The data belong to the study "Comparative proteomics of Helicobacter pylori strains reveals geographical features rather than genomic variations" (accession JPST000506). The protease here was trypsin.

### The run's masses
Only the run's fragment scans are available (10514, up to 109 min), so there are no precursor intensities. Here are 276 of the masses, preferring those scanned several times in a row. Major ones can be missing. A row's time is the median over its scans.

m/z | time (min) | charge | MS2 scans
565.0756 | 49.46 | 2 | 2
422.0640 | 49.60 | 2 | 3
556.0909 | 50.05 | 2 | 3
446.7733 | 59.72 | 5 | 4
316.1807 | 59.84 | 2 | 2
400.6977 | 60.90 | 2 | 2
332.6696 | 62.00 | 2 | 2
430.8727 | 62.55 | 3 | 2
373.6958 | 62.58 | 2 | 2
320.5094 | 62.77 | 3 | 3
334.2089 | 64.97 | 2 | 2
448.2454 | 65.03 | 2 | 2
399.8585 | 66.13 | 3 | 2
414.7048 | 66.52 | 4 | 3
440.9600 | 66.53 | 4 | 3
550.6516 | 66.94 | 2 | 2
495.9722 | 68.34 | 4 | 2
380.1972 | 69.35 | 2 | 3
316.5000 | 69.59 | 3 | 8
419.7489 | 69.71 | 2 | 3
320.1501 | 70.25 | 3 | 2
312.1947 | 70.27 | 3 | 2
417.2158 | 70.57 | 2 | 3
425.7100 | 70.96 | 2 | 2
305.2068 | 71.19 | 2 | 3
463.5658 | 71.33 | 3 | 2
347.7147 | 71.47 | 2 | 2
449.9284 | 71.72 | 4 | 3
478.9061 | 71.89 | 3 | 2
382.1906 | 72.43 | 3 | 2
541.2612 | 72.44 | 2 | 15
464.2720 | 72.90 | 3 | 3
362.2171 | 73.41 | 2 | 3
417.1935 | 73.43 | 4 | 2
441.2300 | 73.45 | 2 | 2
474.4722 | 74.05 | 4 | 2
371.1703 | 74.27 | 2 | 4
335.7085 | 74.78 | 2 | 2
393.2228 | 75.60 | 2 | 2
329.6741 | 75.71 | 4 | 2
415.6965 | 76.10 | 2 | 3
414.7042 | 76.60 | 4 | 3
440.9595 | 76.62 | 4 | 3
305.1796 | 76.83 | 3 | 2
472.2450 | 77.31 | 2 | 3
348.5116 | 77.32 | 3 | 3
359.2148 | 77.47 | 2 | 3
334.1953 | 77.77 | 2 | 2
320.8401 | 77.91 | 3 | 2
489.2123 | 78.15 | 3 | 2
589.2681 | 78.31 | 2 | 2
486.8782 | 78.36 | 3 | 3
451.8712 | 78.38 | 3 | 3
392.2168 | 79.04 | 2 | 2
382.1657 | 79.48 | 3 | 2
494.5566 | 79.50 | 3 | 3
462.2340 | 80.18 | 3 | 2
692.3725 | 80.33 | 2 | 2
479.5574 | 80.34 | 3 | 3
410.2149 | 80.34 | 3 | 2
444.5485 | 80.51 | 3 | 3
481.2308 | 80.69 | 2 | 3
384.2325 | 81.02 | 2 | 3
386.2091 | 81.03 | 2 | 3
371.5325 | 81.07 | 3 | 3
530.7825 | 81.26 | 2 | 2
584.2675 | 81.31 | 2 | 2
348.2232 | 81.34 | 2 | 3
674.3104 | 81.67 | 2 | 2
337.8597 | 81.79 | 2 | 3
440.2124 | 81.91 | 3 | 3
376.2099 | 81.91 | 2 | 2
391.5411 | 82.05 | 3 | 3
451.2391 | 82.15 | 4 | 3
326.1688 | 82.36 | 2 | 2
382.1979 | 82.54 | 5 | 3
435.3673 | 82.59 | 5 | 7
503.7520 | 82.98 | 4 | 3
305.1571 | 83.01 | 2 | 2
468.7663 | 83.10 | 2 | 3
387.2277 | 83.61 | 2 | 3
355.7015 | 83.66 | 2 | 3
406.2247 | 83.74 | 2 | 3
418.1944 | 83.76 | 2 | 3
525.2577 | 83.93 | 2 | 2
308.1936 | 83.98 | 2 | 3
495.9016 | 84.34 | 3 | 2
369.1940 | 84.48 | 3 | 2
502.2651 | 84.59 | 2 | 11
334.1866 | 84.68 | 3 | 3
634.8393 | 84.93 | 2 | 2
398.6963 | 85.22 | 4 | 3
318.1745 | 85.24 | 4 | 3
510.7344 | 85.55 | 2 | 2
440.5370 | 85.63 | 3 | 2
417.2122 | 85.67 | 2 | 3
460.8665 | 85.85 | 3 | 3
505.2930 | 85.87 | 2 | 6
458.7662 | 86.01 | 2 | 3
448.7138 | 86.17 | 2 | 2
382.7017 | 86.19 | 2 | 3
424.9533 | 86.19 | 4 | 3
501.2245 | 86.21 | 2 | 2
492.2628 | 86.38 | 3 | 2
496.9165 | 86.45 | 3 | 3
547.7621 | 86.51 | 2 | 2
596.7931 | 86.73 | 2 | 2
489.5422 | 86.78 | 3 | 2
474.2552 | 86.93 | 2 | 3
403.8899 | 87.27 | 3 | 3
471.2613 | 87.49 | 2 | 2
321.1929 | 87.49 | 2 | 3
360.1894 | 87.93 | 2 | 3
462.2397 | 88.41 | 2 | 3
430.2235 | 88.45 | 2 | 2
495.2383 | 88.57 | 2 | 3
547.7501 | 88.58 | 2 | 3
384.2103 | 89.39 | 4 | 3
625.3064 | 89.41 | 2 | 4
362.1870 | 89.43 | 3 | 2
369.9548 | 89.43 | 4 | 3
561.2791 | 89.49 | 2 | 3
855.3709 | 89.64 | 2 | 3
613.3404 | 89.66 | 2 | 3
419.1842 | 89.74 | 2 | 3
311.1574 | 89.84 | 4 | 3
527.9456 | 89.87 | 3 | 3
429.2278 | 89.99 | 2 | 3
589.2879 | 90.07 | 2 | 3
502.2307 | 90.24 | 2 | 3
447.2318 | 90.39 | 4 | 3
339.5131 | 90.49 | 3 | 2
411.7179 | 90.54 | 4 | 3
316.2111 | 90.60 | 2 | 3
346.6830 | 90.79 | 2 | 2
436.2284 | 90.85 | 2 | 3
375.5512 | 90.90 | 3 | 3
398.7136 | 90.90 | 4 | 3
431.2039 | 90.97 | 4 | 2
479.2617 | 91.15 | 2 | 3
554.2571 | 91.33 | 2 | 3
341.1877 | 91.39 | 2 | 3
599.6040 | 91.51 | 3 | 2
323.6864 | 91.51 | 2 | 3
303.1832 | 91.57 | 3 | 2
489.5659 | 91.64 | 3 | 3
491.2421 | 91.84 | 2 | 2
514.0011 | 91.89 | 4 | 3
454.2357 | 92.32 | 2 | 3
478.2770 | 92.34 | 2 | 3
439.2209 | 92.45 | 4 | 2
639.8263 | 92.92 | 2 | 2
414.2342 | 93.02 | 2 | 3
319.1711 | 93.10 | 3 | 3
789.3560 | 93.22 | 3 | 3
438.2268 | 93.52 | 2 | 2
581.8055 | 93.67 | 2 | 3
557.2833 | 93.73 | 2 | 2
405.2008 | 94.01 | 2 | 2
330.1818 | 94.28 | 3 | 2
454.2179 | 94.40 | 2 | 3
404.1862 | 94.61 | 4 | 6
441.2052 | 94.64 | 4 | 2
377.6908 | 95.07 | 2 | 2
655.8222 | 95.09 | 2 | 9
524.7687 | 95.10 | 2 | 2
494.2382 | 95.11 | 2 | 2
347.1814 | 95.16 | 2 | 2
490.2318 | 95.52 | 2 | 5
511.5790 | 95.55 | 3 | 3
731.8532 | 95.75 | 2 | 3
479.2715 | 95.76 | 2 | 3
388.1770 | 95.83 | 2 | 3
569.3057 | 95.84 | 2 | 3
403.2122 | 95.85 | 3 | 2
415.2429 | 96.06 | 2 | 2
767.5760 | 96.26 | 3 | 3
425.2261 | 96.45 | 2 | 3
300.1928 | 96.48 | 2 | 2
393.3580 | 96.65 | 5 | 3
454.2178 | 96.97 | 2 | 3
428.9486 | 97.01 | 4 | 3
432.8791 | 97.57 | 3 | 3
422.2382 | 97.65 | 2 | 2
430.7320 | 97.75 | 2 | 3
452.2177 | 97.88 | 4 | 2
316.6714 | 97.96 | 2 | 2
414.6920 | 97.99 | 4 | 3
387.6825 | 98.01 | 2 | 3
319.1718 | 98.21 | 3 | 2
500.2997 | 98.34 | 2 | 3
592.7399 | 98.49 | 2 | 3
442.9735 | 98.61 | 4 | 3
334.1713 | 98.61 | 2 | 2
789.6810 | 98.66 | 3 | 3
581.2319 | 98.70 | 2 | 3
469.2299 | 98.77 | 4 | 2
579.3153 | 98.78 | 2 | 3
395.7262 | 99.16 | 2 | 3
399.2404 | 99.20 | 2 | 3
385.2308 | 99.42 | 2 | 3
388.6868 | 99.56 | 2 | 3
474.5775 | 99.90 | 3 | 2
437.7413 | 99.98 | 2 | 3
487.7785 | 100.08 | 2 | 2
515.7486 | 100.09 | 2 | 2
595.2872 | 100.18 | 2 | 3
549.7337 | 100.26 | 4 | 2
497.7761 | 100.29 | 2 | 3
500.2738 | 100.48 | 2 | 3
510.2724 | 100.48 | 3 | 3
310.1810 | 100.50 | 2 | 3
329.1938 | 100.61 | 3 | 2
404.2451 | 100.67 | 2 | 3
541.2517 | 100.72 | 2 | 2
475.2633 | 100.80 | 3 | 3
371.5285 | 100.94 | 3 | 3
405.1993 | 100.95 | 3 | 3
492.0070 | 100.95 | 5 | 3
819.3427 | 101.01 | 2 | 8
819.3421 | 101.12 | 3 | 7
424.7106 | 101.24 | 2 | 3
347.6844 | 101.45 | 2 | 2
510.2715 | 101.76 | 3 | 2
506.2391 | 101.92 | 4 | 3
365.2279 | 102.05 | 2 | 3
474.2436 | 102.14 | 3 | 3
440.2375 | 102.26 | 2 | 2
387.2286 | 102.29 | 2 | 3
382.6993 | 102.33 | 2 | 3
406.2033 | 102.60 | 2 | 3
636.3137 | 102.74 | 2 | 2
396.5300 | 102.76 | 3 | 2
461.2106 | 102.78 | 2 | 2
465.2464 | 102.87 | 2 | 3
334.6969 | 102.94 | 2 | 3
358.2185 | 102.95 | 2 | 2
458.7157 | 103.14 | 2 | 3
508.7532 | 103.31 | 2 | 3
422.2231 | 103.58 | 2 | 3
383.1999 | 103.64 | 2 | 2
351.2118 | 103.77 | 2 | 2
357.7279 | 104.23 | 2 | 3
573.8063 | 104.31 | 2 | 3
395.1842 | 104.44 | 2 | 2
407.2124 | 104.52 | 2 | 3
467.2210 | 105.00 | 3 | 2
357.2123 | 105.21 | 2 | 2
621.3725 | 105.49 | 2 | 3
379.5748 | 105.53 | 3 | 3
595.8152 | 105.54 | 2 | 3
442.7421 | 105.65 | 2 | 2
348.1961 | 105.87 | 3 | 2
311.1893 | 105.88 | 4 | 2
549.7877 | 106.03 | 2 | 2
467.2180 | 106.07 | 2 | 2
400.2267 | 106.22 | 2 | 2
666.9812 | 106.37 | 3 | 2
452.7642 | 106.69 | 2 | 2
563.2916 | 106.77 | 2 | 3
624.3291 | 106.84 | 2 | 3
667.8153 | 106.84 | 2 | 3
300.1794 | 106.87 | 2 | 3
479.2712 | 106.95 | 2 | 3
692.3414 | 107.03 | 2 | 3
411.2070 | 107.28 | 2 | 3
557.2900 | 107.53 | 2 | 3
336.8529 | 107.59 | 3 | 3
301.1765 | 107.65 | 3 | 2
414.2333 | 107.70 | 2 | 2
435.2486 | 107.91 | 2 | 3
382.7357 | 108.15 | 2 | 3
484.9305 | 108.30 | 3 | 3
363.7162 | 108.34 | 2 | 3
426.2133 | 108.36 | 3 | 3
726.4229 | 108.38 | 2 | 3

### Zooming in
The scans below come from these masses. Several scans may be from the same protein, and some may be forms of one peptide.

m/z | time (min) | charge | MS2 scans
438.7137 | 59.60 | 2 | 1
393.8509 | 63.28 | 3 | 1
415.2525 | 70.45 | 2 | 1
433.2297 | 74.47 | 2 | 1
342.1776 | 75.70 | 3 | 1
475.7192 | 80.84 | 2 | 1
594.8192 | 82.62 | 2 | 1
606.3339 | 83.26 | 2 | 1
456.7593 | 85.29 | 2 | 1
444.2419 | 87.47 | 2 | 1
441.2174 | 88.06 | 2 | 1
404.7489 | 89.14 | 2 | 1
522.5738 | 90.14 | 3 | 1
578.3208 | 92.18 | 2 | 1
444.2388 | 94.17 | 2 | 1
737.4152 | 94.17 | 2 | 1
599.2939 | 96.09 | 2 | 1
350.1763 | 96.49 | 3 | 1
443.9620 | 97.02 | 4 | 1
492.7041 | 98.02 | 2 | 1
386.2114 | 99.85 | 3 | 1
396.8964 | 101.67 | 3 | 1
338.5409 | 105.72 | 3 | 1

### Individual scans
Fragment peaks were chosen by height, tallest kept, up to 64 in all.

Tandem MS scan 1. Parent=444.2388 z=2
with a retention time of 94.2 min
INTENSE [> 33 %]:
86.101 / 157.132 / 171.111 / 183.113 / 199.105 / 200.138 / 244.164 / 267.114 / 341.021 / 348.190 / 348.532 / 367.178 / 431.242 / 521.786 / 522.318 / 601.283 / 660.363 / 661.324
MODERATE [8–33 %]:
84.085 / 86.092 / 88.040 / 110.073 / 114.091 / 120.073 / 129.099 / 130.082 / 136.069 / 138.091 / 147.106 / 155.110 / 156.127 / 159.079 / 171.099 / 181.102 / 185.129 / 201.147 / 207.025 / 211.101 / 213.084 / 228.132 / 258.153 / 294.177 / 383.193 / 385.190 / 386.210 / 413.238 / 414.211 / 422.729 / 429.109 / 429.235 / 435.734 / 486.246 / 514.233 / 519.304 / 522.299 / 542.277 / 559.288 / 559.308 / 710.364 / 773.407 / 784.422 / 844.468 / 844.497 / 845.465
Fragment ions:
* 294.177 = y2 +FK
* 431.242 = y3 +H
* 559.308 = y4 +Q
* 660.363 = y5 +T
* 773.407 = y6 +I
* 228.132 = b2 +NI
* 129.099 = y1-H2O
* 130.082 = y1-NH3
* 414.211 = y3-NH3
* 542.277 = y4-NH3
* 211.101 = b2-NH3
* 200.138 = a2
* 435.734 = prec-NH3 2+
* 514.233 = TQHF internal
* 110.073 = imm. H
Best hit: NITQHFK
Estimated confidence: 99%
Alternative assignments: none
Protein: DUF262 domain-containing protein (HK440_00600, A0AAE7APQ2)

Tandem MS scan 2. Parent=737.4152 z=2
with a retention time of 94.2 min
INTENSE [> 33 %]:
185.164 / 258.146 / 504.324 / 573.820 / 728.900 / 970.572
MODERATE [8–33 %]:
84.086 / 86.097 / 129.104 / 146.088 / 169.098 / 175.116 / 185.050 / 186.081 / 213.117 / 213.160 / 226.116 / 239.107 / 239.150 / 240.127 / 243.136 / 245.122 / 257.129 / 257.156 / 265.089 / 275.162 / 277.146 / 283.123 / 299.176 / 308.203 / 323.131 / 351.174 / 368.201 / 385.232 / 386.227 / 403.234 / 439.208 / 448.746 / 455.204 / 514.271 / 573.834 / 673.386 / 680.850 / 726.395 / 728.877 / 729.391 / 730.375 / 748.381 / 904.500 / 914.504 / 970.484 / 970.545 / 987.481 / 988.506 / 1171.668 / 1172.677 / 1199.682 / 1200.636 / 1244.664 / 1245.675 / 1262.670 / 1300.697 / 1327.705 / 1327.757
Fragment ions:
* 275.162 = y2 +QK
* 403.234 = y3 +Q
* 748.381 = y6 +PFT
* 904.500 = y7 +R
* 573.820 = y9 2+ +NK
* 680.850 = y11 2+ +VD
* 213.160 = b2 +LV
* 970.545 = b8
* 1199.682 = b10 +TQ
* 1327.705 = b11 +Q
* 129.104 = y1-H2O
* 257.156 = y2-H2O
* 258.146 = y2-NH3
* 730.375 = y6-H2O
* 1244.664 = y10-NH3
* 185.164 = a2
* 1171.668 = a10
* 728.900 = prec-NH3 2+
* 514.271 = DNKR internal
* 86.097 = imm. L/I
* 729.391 = prec-NH3 2+ isotope
* 1172.677 = a10 isotope
* 1245.675 = y10-NH3 isotope
Best hit: LVDNKRPFTQQK
Estimated confidence: 99%
Alternative assignments: none
Protein: Cag pathogenicity island protein (HP0527, Q75XH1)

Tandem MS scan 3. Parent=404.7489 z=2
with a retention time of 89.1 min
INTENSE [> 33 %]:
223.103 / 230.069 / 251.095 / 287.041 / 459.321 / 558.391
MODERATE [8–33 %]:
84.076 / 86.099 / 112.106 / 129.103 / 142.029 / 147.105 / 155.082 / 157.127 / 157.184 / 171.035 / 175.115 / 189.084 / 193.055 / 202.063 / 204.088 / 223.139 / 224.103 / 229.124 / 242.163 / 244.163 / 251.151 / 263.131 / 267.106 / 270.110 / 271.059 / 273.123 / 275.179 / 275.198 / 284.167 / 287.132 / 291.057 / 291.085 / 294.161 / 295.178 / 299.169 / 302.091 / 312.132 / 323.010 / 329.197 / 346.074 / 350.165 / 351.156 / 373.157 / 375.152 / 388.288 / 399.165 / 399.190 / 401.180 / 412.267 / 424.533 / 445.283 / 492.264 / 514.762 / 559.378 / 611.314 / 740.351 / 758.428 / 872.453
Fragment ions:
* 147.105 = y1 +K
* 275.198 = y2 +K
* 388.288 = y3 +L
* 459.321 = y4 +A
* 558.391 = y5 +V
* 251.095 = b2 +SY
* 350.165 = b3 +V
* 129.103 = y1-H2O
* 223.103 = a2
* 86.099 = imm. L/I
* 224.103 = a2 isotope
Best hit: SYVALKK
Estimated confidence: 98%
Alternative assignments: none
Protein: Peptidylprolyl isomerase (ECC12_05395, A0A438PRZ5)

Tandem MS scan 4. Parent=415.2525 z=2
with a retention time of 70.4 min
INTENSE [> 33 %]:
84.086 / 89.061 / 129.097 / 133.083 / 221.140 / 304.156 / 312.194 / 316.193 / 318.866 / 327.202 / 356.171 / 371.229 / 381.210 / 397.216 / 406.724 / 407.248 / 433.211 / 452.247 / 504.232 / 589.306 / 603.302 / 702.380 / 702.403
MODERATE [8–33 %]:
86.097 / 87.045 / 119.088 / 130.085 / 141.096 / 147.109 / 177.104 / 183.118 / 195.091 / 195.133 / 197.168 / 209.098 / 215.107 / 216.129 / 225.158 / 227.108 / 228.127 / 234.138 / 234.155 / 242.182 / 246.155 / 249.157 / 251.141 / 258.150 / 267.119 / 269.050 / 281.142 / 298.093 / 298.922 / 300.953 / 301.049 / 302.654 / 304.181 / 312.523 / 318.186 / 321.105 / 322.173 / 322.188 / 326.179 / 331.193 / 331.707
Fragment ions: no assignments
Best hit: unassigned

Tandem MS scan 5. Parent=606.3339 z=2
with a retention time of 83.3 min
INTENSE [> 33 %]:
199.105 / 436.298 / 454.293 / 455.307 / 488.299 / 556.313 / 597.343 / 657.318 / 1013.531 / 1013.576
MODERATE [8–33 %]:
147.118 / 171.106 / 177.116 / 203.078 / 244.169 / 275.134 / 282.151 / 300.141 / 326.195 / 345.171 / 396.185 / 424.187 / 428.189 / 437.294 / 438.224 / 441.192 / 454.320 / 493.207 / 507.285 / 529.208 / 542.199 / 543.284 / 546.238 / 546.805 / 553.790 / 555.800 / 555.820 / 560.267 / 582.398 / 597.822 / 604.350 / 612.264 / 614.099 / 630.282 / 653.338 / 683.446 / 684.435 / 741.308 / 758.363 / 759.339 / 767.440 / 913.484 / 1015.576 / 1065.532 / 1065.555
Fragment ions:
* 147.118 = y1 +K
* 454.293 = y4 +PPL
* 582.398 = y5 +K
* 683.446 = y6 +T
* 1013.576 = y9 +TND
* 507.285 = y9 2+
* 555.820 = y10 2+ +P
* 199.105 = b2 +TP
* 529.208 = b5 +TND
* 630.282 = b6 +T
* 758.363 = b7 +K
* 1065.555 = b10 +PPL
* 436.298 = y4-H2O
* 546.805 = y10-H2O 2+
* 282.151 = b3-H2O
* 396.185 = b4-H2O
* 612.264 = b6-H2O
* 597.343 = prec-H2O 2+
* 597.822 = prec-NH3 2+
* 345.171 = DTK internal
* 657.318 = PTNDTK internal
* 437.294 = y4-H2O isotope
Best hit: TPTNDTKPPLK
Estimated confidence: 99%
Alternative assignments: none
Protein: Competence protein (HGK51_07380, A0ABD7CE19)

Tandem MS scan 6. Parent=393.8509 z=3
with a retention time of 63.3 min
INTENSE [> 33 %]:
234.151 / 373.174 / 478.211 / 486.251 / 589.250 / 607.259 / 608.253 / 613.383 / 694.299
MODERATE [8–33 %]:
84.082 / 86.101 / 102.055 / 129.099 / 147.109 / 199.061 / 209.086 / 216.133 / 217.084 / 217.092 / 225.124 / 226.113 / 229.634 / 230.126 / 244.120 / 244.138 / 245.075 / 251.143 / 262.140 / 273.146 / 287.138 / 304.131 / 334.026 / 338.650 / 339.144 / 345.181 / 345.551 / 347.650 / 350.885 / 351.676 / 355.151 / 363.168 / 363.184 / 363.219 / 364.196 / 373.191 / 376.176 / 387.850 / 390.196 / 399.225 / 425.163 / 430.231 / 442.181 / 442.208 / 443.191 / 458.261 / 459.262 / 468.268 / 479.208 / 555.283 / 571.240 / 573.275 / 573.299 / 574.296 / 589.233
Fragment ions:
* 147.109 = y1 +K
* 234.151 = y2 +S
* 363.184 = y3 +E
* 478.211 = y4 +D
* 607.259 = y5 +E
* 304.131 = y5 2+
* 694.299 = y6 +S
* 347.650 = y6 2+
* 244.138 = b2 +DK
* 373.174 = b3 +E
* 486.251 = b4 +I
* 573.299 = b5 +S
* 287.138 = b5 2+
* 351.676 = b6 2+ +E
* 589.250 = y5-H2O
* 338.650 = y6-H2O 2+
* 339.144 = y6-NH3 2+
* 226.113 = b2-H2O
* 355.151 = b3-H2O
* 555.283 = b5-H2O
* 216.133 = a2
* 345.181 = a3
* 458.261 = a4
* 387.850 = prec-H2O 3+
* 217.084 = SE internal
* 245.075 = ED internal
* 84.082 = imm. K-NH3
* 102.055 = imm. E
* 479.208 = y4 isotope
* 608.253 = y5 isotope
Best hit: DKEISEDESK
Estimated confidence: 99%
Alternative assignments: none
Protein: Ribosome-recycling factor (frr, P56398)

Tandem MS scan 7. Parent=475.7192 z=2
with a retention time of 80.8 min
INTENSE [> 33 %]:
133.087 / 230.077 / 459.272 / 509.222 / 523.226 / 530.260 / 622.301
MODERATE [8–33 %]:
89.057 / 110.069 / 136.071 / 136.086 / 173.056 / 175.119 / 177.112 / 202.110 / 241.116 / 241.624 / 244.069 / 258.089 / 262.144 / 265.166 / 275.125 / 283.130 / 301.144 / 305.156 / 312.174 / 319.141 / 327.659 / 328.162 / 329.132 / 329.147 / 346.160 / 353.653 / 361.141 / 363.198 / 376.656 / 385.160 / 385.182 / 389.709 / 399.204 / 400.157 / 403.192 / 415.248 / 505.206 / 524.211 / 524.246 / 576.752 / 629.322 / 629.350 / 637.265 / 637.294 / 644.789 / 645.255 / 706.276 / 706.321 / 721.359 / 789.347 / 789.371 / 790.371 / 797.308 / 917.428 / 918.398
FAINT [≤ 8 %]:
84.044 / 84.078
Fragment ions:
* 175.119 = y1 +R
* 262.144 = y2 +S
* 363.198 = y3 +T
* 523.226 = y4 +C(+57.02)
* 622.301 = y5 +V
* 721.359 = y6 +V
* 173.056 = b2 +DG
* 230.077 = b3 +G
* 329.147 = b4 +V
* 505.206 = y4-H2O
Best hit: DGGVVC(+57.02)TSR
Estimated confidence: 99%
Alternative assignments: none
Protein: Quinolinate synthase (A0A6F8EMQ2)

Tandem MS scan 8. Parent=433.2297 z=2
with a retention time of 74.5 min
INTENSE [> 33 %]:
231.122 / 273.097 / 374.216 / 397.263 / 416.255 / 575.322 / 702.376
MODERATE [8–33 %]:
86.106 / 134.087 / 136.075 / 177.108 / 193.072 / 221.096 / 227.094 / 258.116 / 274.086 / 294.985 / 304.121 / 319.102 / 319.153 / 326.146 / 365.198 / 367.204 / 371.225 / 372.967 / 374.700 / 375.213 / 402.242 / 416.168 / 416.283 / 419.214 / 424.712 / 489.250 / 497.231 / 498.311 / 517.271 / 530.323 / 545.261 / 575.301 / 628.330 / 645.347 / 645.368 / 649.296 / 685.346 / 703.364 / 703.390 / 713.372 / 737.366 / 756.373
Fragment ions:
* 416.283 = y3 +LRK
* 530.323 = y4 +N
* 645.368 = y5 +D
* 702.376 = y6 +G
* 221.096 = b2 +YG
* 628.330 = y5-NH3
* 685.346 = y6-NH3
* 424.712 = prec-NH3 2+
* 136.075 = imm. Y
* 703.390 = y6 isotope
Best hit: YGDNLRK
Estimated confidence: 99%
Alternative assignments: none
Protein: a variant or close relative of Chemotaxis protein CheV3 (cheV3, O25154)

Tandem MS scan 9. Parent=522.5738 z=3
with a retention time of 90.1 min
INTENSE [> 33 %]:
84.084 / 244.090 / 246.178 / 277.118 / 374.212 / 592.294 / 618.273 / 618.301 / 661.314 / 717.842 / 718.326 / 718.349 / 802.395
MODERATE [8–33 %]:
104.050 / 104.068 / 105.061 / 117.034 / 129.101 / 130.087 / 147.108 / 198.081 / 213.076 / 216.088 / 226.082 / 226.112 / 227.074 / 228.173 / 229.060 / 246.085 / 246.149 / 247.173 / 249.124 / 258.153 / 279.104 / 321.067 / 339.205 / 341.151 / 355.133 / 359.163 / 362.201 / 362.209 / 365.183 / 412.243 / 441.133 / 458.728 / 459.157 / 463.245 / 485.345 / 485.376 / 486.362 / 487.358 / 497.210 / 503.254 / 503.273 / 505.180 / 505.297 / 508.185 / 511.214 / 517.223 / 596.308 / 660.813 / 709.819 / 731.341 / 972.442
Fragment ions:
* 147.108 = y1 +K
* 362.201 = y3 +SQ
* 463.245 = y4 +T
* 592.294 = y5 +E
* 596.308 = y10 2+
* 660.813 = y11 2+ +E
* 717.842 = y12 2+ +N
* 246.085 = b2 +MN
* 129.101 = y1-H2O
* 130.087 = y1-NH3
* 258.153 = y2-NH3
* 229.060 = b2-NH3
* 104.050 = a1
* 718.349 = y12 2+ isotope
Best hit: MNEENDKLETSQK
Estimated confidence: 99%
Alternative assignments: none
Protein: Cag pathogenicity island protein (HP0527, Q75XH1)

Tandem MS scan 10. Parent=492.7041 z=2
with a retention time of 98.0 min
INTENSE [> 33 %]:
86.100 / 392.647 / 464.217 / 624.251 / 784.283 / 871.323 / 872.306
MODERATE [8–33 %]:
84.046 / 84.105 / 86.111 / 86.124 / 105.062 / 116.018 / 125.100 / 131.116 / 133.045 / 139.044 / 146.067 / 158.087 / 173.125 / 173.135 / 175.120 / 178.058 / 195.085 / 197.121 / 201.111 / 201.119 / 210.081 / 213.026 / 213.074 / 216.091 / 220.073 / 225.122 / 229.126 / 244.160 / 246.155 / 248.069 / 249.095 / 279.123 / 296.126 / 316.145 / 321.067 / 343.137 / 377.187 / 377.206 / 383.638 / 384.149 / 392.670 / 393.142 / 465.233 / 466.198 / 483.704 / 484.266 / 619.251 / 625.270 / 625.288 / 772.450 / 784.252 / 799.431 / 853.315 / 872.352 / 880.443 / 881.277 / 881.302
Fragment ions:
* 175.120 = y1 +R
* 246.155 = y2 +A
* 377.206 = y3 +M
* 464.217 = y4 +S
* 624.251 = y5 +C(+57.02)
* 784.283 = y6 +C(+57.02)
* 392.647 = y6 2+
* 871.323 = y7 +S
* 201.119 = b2 +LS
* 158.087 = y1-NH3
* 229.126 = y2-NH3
* 383.638 = y6-H2O 2+
* 384.149 = y6-NH3 2+
* 853.315 = y7-H2O
* 343.137 = b3-H2O
* 86.100 = a1
* 173.125 = a2
* 483.704 = prec-H2O 2+
* 220.073 = SC(+57.02)-CO internal
* 248.069 = SC(+57.02) internal
* 321.067 = C(+57.02)C(+57.02) internal
* 133.045 = imm. C(cam)
* 393.142 = y6 2+ isotope
Best hit: LSC(+57.02)C(+57.02)SMAR
Estimated confidence: 99%
Alternative assignments: none
Protein: Quinolinate synthase (A0A6F8EMQ2)

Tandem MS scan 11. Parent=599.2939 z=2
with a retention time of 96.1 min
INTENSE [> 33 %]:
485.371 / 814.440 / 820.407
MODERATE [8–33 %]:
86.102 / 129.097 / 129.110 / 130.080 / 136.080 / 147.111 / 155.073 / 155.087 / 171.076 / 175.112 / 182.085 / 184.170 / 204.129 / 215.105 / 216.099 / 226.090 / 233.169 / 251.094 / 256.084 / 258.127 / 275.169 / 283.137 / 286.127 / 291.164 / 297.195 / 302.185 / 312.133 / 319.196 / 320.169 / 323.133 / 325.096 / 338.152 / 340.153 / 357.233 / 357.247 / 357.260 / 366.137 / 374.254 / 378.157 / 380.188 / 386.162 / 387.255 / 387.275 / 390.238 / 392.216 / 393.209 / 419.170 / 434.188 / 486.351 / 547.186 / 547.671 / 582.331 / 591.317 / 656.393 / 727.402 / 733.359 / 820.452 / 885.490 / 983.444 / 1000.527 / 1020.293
Fragment ions:
* 147.111 = y1 +K
* 319.196 = y3 +TA
* 390.238 = y4 +A
* 733.359 = y7 +TNQ
* 820.407 = y8 +S
* 983.444 = y9 +Y
* 215.105 = b2 +VD
* 378.157 = b3 +Y
* 129.097 = y1-H2O
* 130.080 = y1-NH3
Best hit: VDYSTNQATAK
Estimated confidence: 99%
Alternative assignments: none
Protein: LPP20 lipoprotein (lpp20, P0A0V0)

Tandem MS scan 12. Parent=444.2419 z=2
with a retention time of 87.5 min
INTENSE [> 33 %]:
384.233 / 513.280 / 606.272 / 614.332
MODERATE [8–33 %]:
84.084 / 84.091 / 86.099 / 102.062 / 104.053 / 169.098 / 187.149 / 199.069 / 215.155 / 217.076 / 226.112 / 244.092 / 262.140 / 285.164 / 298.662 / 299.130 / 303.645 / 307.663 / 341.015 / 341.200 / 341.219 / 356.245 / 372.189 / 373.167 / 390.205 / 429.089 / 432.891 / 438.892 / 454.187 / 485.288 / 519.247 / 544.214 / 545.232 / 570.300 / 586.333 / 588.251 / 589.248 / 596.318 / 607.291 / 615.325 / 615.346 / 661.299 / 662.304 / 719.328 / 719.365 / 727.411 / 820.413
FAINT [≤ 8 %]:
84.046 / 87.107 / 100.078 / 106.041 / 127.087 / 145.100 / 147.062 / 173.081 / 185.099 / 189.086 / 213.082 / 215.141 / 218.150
Fragment ions: no assignments
Best hit: no peptide assigned

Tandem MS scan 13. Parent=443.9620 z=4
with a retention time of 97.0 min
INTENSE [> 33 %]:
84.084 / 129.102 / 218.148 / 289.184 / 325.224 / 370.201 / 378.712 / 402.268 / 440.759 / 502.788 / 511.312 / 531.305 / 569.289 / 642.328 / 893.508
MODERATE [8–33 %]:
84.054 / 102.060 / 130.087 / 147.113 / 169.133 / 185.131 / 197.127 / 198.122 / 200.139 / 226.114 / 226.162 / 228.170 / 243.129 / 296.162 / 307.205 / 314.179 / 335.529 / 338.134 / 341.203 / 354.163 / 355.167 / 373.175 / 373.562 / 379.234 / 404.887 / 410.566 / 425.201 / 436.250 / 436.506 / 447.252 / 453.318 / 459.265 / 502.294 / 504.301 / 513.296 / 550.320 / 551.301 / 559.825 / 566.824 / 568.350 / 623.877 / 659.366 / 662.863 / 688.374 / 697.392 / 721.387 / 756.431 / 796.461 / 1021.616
Fragment ions: no assignments
Best hit: unidentified

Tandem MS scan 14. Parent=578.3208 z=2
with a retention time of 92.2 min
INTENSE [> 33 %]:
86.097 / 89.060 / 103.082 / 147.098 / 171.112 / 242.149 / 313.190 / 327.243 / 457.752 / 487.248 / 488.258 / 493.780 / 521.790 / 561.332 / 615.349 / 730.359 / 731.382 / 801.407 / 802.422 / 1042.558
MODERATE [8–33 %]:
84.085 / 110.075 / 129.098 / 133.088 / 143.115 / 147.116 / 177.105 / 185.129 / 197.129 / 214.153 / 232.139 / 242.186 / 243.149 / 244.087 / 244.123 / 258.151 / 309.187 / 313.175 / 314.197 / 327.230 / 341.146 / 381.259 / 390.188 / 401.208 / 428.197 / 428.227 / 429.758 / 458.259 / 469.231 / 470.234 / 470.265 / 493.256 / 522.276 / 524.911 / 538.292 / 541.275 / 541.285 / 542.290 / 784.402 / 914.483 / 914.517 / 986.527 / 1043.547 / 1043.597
Fragment ions:
* 147.116 = y1 +K
* 390.188 = y3 +NE
* 487.248 = y4 +P
* 615.349 = y5 +K
* 730.359 = y6 +D
* 801.407 = y7 +A
* 401.208 = y7 2+
* 914.483 = y8 +L
* 457.752 = y8 2+
* 493.256 = y9 2+ +A
* 1042.558 = y10 +G
* 521.790 = y10 2+
* 171.112 = b2 +IG
* 242.149 = b3 +A
* 541.285 = b6 +LAD
* 258.151 = y2-H2O
* 469.231 = y4-H2O
* 470.234 = y4-NH3
* 784.402 = y7-NH3
* 143.115 = a2
* 214.153 = a3
* 185.129 = AL internal
* 244.087 = NE internal
* 313.190 = GALA internal
* 341.146 = PNE internal
* 86.097 = imm. L/I
* 243.149 = b3 isotope
* 314.197 = GALA internal isotope
* 458.259 = y8 2+ isotope
* 488.258 = y4 isotope
* 802.422 = y7 isotope
* 1043.547 = y10 isotope
Best hit: IGALADKPNEK
Estimated confidence: 99%
Alternative assignments: none
Protein: L-glutamate gamma-semialdehyde dehydrogenase (A0A6F8ESG6)

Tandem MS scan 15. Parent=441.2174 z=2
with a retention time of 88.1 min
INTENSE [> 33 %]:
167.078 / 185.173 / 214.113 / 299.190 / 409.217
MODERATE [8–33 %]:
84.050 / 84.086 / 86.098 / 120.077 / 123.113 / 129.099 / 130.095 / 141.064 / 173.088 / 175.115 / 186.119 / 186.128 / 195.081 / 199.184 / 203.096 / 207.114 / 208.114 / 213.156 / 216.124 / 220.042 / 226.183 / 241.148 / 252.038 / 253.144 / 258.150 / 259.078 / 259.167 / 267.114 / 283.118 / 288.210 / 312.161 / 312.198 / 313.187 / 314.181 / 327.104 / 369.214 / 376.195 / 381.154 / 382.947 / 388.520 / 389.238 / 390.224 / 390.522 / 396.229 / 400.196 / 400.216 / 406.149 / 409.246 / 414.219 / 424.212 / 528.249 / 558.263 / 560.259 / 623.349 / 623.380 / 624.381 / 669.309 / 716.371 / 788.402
Fragment ions:
* 175.115 = y1 +R
* 288.210 = y2 +L
* 389.238 = y3 +T
* 623.349 = y5 +PH
* 259.078 = b2 +(-17.03)-QM(+15.99)
* 409.217 = prec-CH4SO 2+
* 86.098 = imm. L/I
Best hit: (-17.03)-QM(+15.99)PHTLR
Estimated confidence: 90%
Alternative assignments: none
Protein: Glutamine synthetase (glnA, P94845)

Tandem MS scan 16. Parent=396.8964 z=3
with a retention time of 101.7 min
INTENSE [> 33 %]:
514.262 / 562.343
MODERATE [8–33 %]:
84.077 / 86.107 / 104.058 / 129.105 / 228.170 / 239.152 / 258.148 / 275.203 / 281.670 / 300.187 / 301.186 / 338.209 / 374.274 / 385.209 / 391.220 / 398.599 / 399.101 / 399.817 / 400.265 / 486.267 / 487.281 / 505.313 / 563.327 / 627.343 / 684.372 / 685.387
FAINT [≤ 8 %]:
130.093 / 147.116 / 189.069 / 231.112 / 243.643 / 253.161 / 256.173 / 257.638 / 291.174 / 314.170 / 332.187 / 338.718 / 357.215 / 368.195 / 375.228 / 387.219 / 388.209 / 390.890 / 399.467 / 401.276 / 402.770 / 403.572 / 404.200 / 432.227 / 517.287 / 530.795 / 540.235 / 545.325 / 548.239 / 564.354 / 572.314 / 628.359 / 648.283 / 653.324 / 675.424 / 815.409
Fragment ions:
* 147.116 = y1 +K
* 275.203 = y2 +K
* 374.274 = y3 +V
* 505.313 = y4 +M
* 253.161 = y4 2+
* 562.343 = y5 +G
* 281.670 = y5 2+
* 675.424 = y6 +L
* 338.209 = y6 2+
* 545.325 = y9 2+ +REE
* 256.173 = b2 +VR
* 385.209 = b3 +E
* 514.262 = b4 +E
* 257.638 = b4 2+
* 627.343 = b5 +L
* 314.170 = b5 2+
* 684.372 = b6 +G
* 815.409 = b7 +M
* 129.105 = y1-H2O
* 239.152 = b2-NH3
* 368.195 = b3-NH3
* 357.215 = a3
* 486.267 = a4
* 390.890 = prec-H2O 3+
* 391.220 = prec-NH3 3+
* 189.069 = GM internal
* 228.170 = VK internal
* 231.112 = MV internal
* 685.387 = b6 isotope
Best hit: VREELGMVKK
Estimated confidence: 99%
Alternative assignments: none
Protein: LPP20 lipoprotein (lpp20, P0A0V0)

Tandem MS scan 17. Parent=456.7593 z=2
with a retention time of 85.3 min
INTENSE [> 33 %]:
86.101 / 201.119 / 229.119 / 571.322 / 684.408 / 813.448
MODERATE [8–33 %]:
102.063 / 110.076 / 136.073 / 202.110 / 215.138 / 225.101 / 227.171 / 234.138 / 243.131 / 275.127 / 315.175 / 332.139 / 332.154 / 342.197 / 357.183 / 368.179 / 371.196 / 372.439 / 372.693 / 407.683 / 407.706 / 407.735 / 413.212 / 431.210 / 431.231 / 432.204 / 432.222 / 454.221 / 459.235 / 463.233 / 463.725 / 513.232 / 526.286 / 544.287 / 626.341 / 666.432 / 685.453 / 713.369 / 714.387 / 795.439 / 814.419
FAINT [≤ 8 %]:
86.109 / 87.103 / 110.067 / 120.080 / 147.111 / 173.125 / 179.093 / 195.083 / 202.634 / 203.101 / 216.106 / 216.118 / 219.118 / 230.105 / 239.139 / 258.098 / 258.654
Fragment ions:
* 147.111 = y1 +K
* 234.138 = y2 +S
* 371.196 = y3 +H
* 571.322 = y5 +IS
* 684.408 = y6 +I
* 813.448 = y7 +E
* 229.119 = b2 +VE
* 342.197 = b3 +I
* 795.439 = y7-H2O
* 201.119 = a2
Best hit: VEIISHSK
Estimated confidence: 99%
Alternative assignments: none
Protein: tRNA-2-methylthio-N(6)-dimethylallyladenosine synthase (miaB_2, A0A377IU56)

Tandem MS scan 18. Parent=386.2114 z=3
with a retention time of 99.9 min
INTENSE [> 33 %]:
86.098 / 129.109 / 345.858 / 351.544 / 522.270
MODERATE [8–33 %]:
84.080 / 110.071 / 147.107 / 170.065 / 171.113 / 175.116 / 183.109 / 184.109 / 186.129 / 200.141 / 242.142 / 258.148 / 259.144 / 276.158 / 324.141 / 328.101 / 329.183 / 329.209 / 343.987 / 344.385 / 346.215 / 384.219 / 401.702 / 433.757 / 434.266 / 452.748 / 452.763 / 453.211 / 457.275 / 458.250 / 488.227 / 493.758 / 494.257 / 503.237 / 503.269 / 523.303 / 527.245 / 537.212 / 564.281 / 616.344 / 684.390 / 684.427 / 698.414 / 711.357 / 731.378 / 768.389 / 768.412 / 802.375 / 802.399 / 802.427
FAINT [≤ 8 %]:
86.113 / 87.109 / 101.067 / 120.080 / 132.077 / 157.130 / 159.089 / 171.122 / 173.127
Against scan 14, this peptide measures about 0.99 Da heavier. The peaks in common include that scan's b2 and b3. Shifted by that mass, divided by the ion's charge: scan 14's y4 to 488.227, y5 to 616.344, y7 to 802.399, y7 2+ to 401.702, y8 2+ to 458.250.
Fragment ions:
* 147.107 = y1 +K
* 276.158 = y2 +E
* 488.227 = y4 +PN(+0.98)
* 616.344 = y5 +K
* 731.378 = y6 +D
* 802.399 = y7 +A
* 401.702 = y7 2+
* 458.250 = y8 2+ +L
* 493.758 = y9 2+ +A
* 522.270 = y10 2+ +G
* 171.113 = b2 +IG
* 242.142 = b3 +A
* 258.148 = y2-H2O
* 523.303 = b6-H2O
* 84.080 = imm. K-NH3
* 86.098 = imm. L/I
* 494.257 = y9 2+ isotope
Best hit: IGALADKPN(+0.98)EK
Estimated confidence: 98%
Alternative assignments: none
Protein: L-glutamate gamma-semialdehyde dehydrogenase (A0A6F8ESG6)

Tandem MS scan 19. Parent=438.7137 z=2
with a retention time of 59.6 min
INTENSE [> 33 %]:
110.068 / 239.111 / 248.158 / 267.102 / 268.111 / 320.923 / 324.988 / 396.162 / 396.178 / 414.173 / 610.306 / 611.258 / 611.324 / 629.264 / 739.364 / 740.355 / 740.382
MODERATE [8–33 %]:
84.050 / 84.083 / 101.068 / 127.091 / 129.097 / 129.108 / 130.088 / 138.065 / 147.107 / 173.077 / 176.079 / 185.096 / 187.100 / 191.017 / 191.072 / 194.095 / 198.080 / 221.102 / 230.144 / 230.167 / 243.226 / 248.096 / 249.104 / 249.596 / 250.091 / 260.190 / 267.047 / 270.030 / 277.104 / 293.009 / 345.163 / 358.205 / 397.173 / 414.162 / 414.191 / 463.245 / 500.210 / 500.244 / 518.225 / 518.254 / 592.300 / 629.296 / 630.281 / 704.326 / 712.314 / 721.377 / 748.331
Fragment ions:
* 147.107 = y1 +K
* 248.158 = y2 +T
* 463.245 = y4 +SQ
* 610.306 = y5 +F
* 739.364 = y6 +E
* 267.102 = b2 +HE
* 414.173 = b3 +F
* 629.264 = b5 +SQ
* 130.088 = y1-NH3
* 230.144 = y2-H2O
* 358.205 = y3-H2O
* 592.300 = y5-H2O
* 721.377 = y6-H2O
* 249.104 = b2-H2O
* 396.162 = b3-H2O
* 611.258 = b5-H2O
* 712.314 = b6-H2O
* 110.068 = a1
* 239.111 = a2
* 101.068 = imm. Q
Best hit: HEFSQTK
Estimated confidence: 99%
Alternative assignments: none
Protein: a variant or close relative of L-glutamate gamma-semialdehyde dehydrogenase (A0A6F8ESG6)

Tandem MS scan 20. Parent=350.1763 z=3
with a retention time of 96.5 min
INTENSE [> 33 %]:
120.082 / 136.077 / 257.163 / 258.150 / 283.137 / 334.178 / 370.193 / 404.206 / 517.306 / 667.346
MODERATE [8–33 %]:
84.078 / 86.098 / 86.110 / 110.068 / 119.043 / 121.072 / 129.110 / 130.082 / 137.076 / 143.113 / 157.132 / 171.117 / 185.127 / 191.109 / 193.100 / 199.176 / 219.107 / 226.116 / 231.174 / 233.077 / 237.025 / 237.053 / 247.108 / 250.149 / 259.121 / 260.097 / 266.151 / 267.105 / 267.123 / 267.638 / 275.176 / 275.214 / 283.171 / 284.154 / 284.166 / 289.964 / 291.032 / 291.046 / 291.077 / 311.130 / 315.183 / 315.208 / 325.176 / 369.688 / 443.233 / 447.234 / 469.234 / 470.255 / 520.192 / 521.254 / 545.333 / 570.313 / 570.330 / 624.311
Fragment ions:
* 284.166 = y2 +HK
* 469.234 = y4 +NA
* 570.313 = y5 +T
* 667.346 = y6 +P
* 334.178 = y6 2+
* 369.688 = y7 2+ +A
* 443.233 = y8 2+ +F
* 311.130 = b2 +YF
* 130.082 = y1-NH3
* 325.176 = y6-H2O 2+
* 283.137 = a2
* 84.078 = imm. K-NH3
* 110.068 = imm. H
* 120.082 = imm. F
* 136.077 = imm. Y
Best hit: YFAPTNAHK
Estimated confidence: 99%
Alternative assignments: none
Protein: HP0268 domain-containing protein (B0X56_02555, A0A024C420)

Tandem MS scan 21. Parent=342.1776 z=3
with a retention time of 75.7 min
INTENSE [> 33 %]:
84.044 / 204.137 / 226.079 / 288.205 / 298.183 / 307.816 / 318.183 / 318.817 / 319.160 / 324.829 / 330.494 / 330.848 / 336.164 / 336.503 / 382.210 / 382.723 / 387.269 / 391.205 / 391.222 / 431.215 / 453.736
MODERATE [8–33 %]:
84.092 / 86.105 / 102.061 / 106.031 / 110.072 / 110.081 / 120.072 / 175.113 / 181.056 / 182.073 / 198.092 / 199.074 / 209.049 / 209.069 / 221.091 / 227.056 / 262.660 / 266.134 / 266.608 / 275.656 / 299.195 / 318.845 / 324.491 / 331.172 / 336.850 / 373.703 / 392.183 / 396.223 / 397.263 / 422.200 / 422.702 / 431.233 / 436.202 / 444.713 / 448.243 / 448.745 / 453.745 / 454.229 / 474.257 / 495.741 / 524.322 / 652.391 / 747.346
Fragment ions:
* 175.113 = y1 +R
* 288.205 = y2 +L
* 387.269 = y3 +V
* 524.322 = y4 +H
* 262.660 = y4 2+
* 652.391 = y5 +Q
* 391.222 = y6 2+ +E
* 448.243 = y7 2+ +N
* 318.183 = y5-NH3 2+
* 382.210 = y6-H2O 2+
* 226.079 = b2-H2O
* 336.164 = prec-H2O 3+
* 336.503 = prec-NH3 3+
* 84.044 = imm. E-H2O
* 110.072 = imm. H
* 448.745 = y7 2+ isotope
Best hit: ENEQHVLR
Estimated confidence: 99%
Alternative assignments: none
Protein: Ribosome maturation factor RimP (rimP, O25687)

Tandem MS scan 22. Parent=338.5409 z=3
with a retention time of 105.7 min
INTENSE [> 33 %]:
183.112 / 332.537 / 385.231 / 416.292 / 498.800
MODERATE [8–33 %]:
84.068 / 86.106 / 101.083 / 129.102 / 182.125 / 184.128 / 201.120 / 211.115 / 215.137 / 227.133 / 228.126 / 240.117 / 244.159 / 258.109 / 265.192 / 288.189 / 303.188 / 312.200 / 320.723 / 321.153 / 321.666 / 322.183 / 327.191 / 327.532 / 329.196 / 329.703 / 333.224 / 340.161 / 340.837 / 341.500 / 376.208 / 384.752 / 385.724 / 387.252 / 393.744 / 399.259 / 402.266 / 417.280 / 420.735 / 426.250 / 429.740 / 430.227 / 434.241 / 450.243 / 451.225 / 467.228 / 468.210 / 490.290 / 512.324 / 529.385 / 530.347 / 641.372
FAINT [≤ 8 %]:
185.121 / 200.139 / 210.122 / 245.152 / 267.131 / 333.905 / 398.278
Fragment ions:
* 416.292 = y3 +LRK
* 529.385 = y4 +I
* 265.192 = y4 2+
* 329.703 = y5 2+ +E
* 393.744 = y6 2+ +Q
* 228.126 = b2 +QV
* 434.241 = b7 2+
* 129.102 = y1-H2O
* 398.278 = y3-H2O
* 399.259 = y3-NH3
* 641.372 = y5-NH3
* 320.723 = y5-H2O 2+
* 384.752 = y6-H2O 2+
* 385.231 = y6-NH3 2+
* 210.122 = b2-H2O
* 211.115 = b2-NH3
* 467.228 = b4-H2O
* 468.210 = b4-NH3
* 200.139 = a2
* 332.537 = prec-H2O 3+
Best hit: QVQEILRK
Estimated confidence: 99%
Alternative assignments: none
Protein: Uncharacterized protein (C2842_04430, A0AAC8SB07)

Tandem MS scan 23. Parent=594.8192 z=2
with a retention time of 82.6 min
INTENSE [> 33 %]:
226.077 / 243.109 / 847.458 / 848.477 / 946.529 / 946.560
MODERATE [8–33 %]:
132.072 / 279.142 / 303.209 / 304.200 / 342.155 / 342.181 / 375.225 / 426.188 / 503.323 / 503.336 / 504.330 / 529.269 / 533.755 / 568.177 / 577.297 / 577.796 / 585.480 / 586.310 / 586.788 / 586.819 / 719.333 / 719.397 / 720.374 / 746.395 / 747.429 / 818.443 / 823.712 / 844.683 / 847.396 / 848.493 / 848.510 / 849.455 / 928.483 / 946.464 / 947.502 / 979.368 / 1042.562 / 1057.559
Fragment ions:
* 303.209 = y2 +RK
* 503.336 = y4 +SL
* 746.395 = y6 +QD
* 847.458 = y7 +T
* 946.529 = y8 +V
* 243.109 = b2 +NQ
* 342.181 = b3 +V
* 1042.562 = b9
* 1057.559 = y9-NH3
* 529.269 = y9-NH3 2+
* 226.077 = b2-NH3
* 426.188 = b4-NH3
* 586.310 = prec-NH3 2+
* 586.819 = prec-NH3 2+ isotope
Best hit: NQVTQDSLRK
Estimated confidence: 99%
Alternative assignments: none
Protein: Type IIS restriction enzyme R protein (MBOIIR) (A0A6F8EMR2)

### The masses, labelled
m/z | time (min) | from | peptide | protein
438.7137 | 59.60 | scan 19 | HEFSQTK | a variant or close relative of L-glutamate gamma-semialdehyde dehydrogenase (A0A6F8ESG6)
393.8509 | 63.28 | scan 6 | DKEISEDESK | frr
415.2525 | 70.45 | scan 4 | unassigned | -
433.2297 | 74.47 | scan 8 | YGDNLRK | a variant or close relative of cheV3
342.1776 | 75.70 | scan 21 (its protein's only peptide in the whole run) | ENEQHVLR | rimP (rests on one peptide)
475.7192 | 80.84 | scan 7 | DGGVVC(+57.02)TSR | Quinolinate synthase (A0A6F8EMQ2)
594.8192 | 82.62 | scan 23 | NQVTQDSLRK | Type IIS restriction enzyme R protein (MBOIIR) (A0A6F8EMR2)
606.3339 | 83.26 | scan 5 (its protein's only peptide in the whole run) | TPTNDTKPPLK | Competence protein (A0ABD7CE19) (rests on one peptide)
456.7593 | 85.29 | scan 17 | VEIISHSK | tRNA-2-methylthio-N(6)-dimethylallyladenosine synthase (A0A377IU56)
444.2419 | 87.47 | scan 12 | unassigned | -
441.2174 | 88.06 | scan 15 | (-17.03)-QM(+15.99)PHTLR | glnA
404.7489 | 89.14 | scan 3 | SYVALKK | Peptidylprolyl isomerase (A0A438PRZ5)
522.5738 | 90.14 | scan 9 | MNEENDKLETSQK | Cag pathogenicity island protein (Q75XH1)
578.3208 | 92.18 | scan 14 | IGALADKPNEK | L-glutamate gamma-semialdehyde dehydrogenase (A0A6F8ESG6)
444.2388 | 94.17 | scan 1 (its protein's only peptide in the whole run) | NITQHFK | DUF262 domain-containing protein (A0AAE7APQ2) (rests on one peptide)
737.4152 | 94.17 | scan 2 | LVDNKRPFTQQK | Cag pathogenicity island protein (Q75XH1)
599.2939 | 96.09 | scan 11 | VDYSTNQATAK | lpp20
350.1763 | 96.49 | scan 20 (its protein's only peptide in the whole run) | YFAPTNAHK | HP0268 domain-containing protein (A0A024C420) (rests on one peptide)
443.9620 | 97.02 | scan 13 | unassigned | -
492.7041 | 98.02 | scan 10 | LSC(+57.02)C(+57.02)SMAR | Quinolinate synthase (A0A6F8EMQ2)
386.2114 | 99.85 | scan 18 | IGALADKPN(+0.98)EK | L-glutamate gamma-semialdehyde dehydrogenase (A0A6F8ESG6)
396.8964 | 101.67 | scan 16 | VREELGMVKK | lpp20
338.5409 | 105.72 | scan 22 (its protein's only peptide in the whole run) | QVQEILRK | Uncharacterized protein (A0AAC8SB07) (rests on one peptide)

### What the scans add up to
- Scans 2 and 9: 2 peptides of Cag pathogenicity island protein (HP0527, Q75XH1). These scans cover residues 1-13 and 95-106 of its 2002 residues.
- Scans 7 and 10: 2 peptides of Quinolinate synthase (A0A6F8EMQ2). These scans cover residues 83-90 and 131-139 of its 336 residues.
- Scans 11 and 16: 2 peptides of LPP20 lipoprotein (lpp20, P0A0V0). These scans cover residues 78-88 and 166-175 of its 175 residues.
- Scans 14, 18 and 19: 2 peptides of L-glutamate gamma-semialdehyde dehydrogenase (A0A6F8ESG6) or of its close relatives.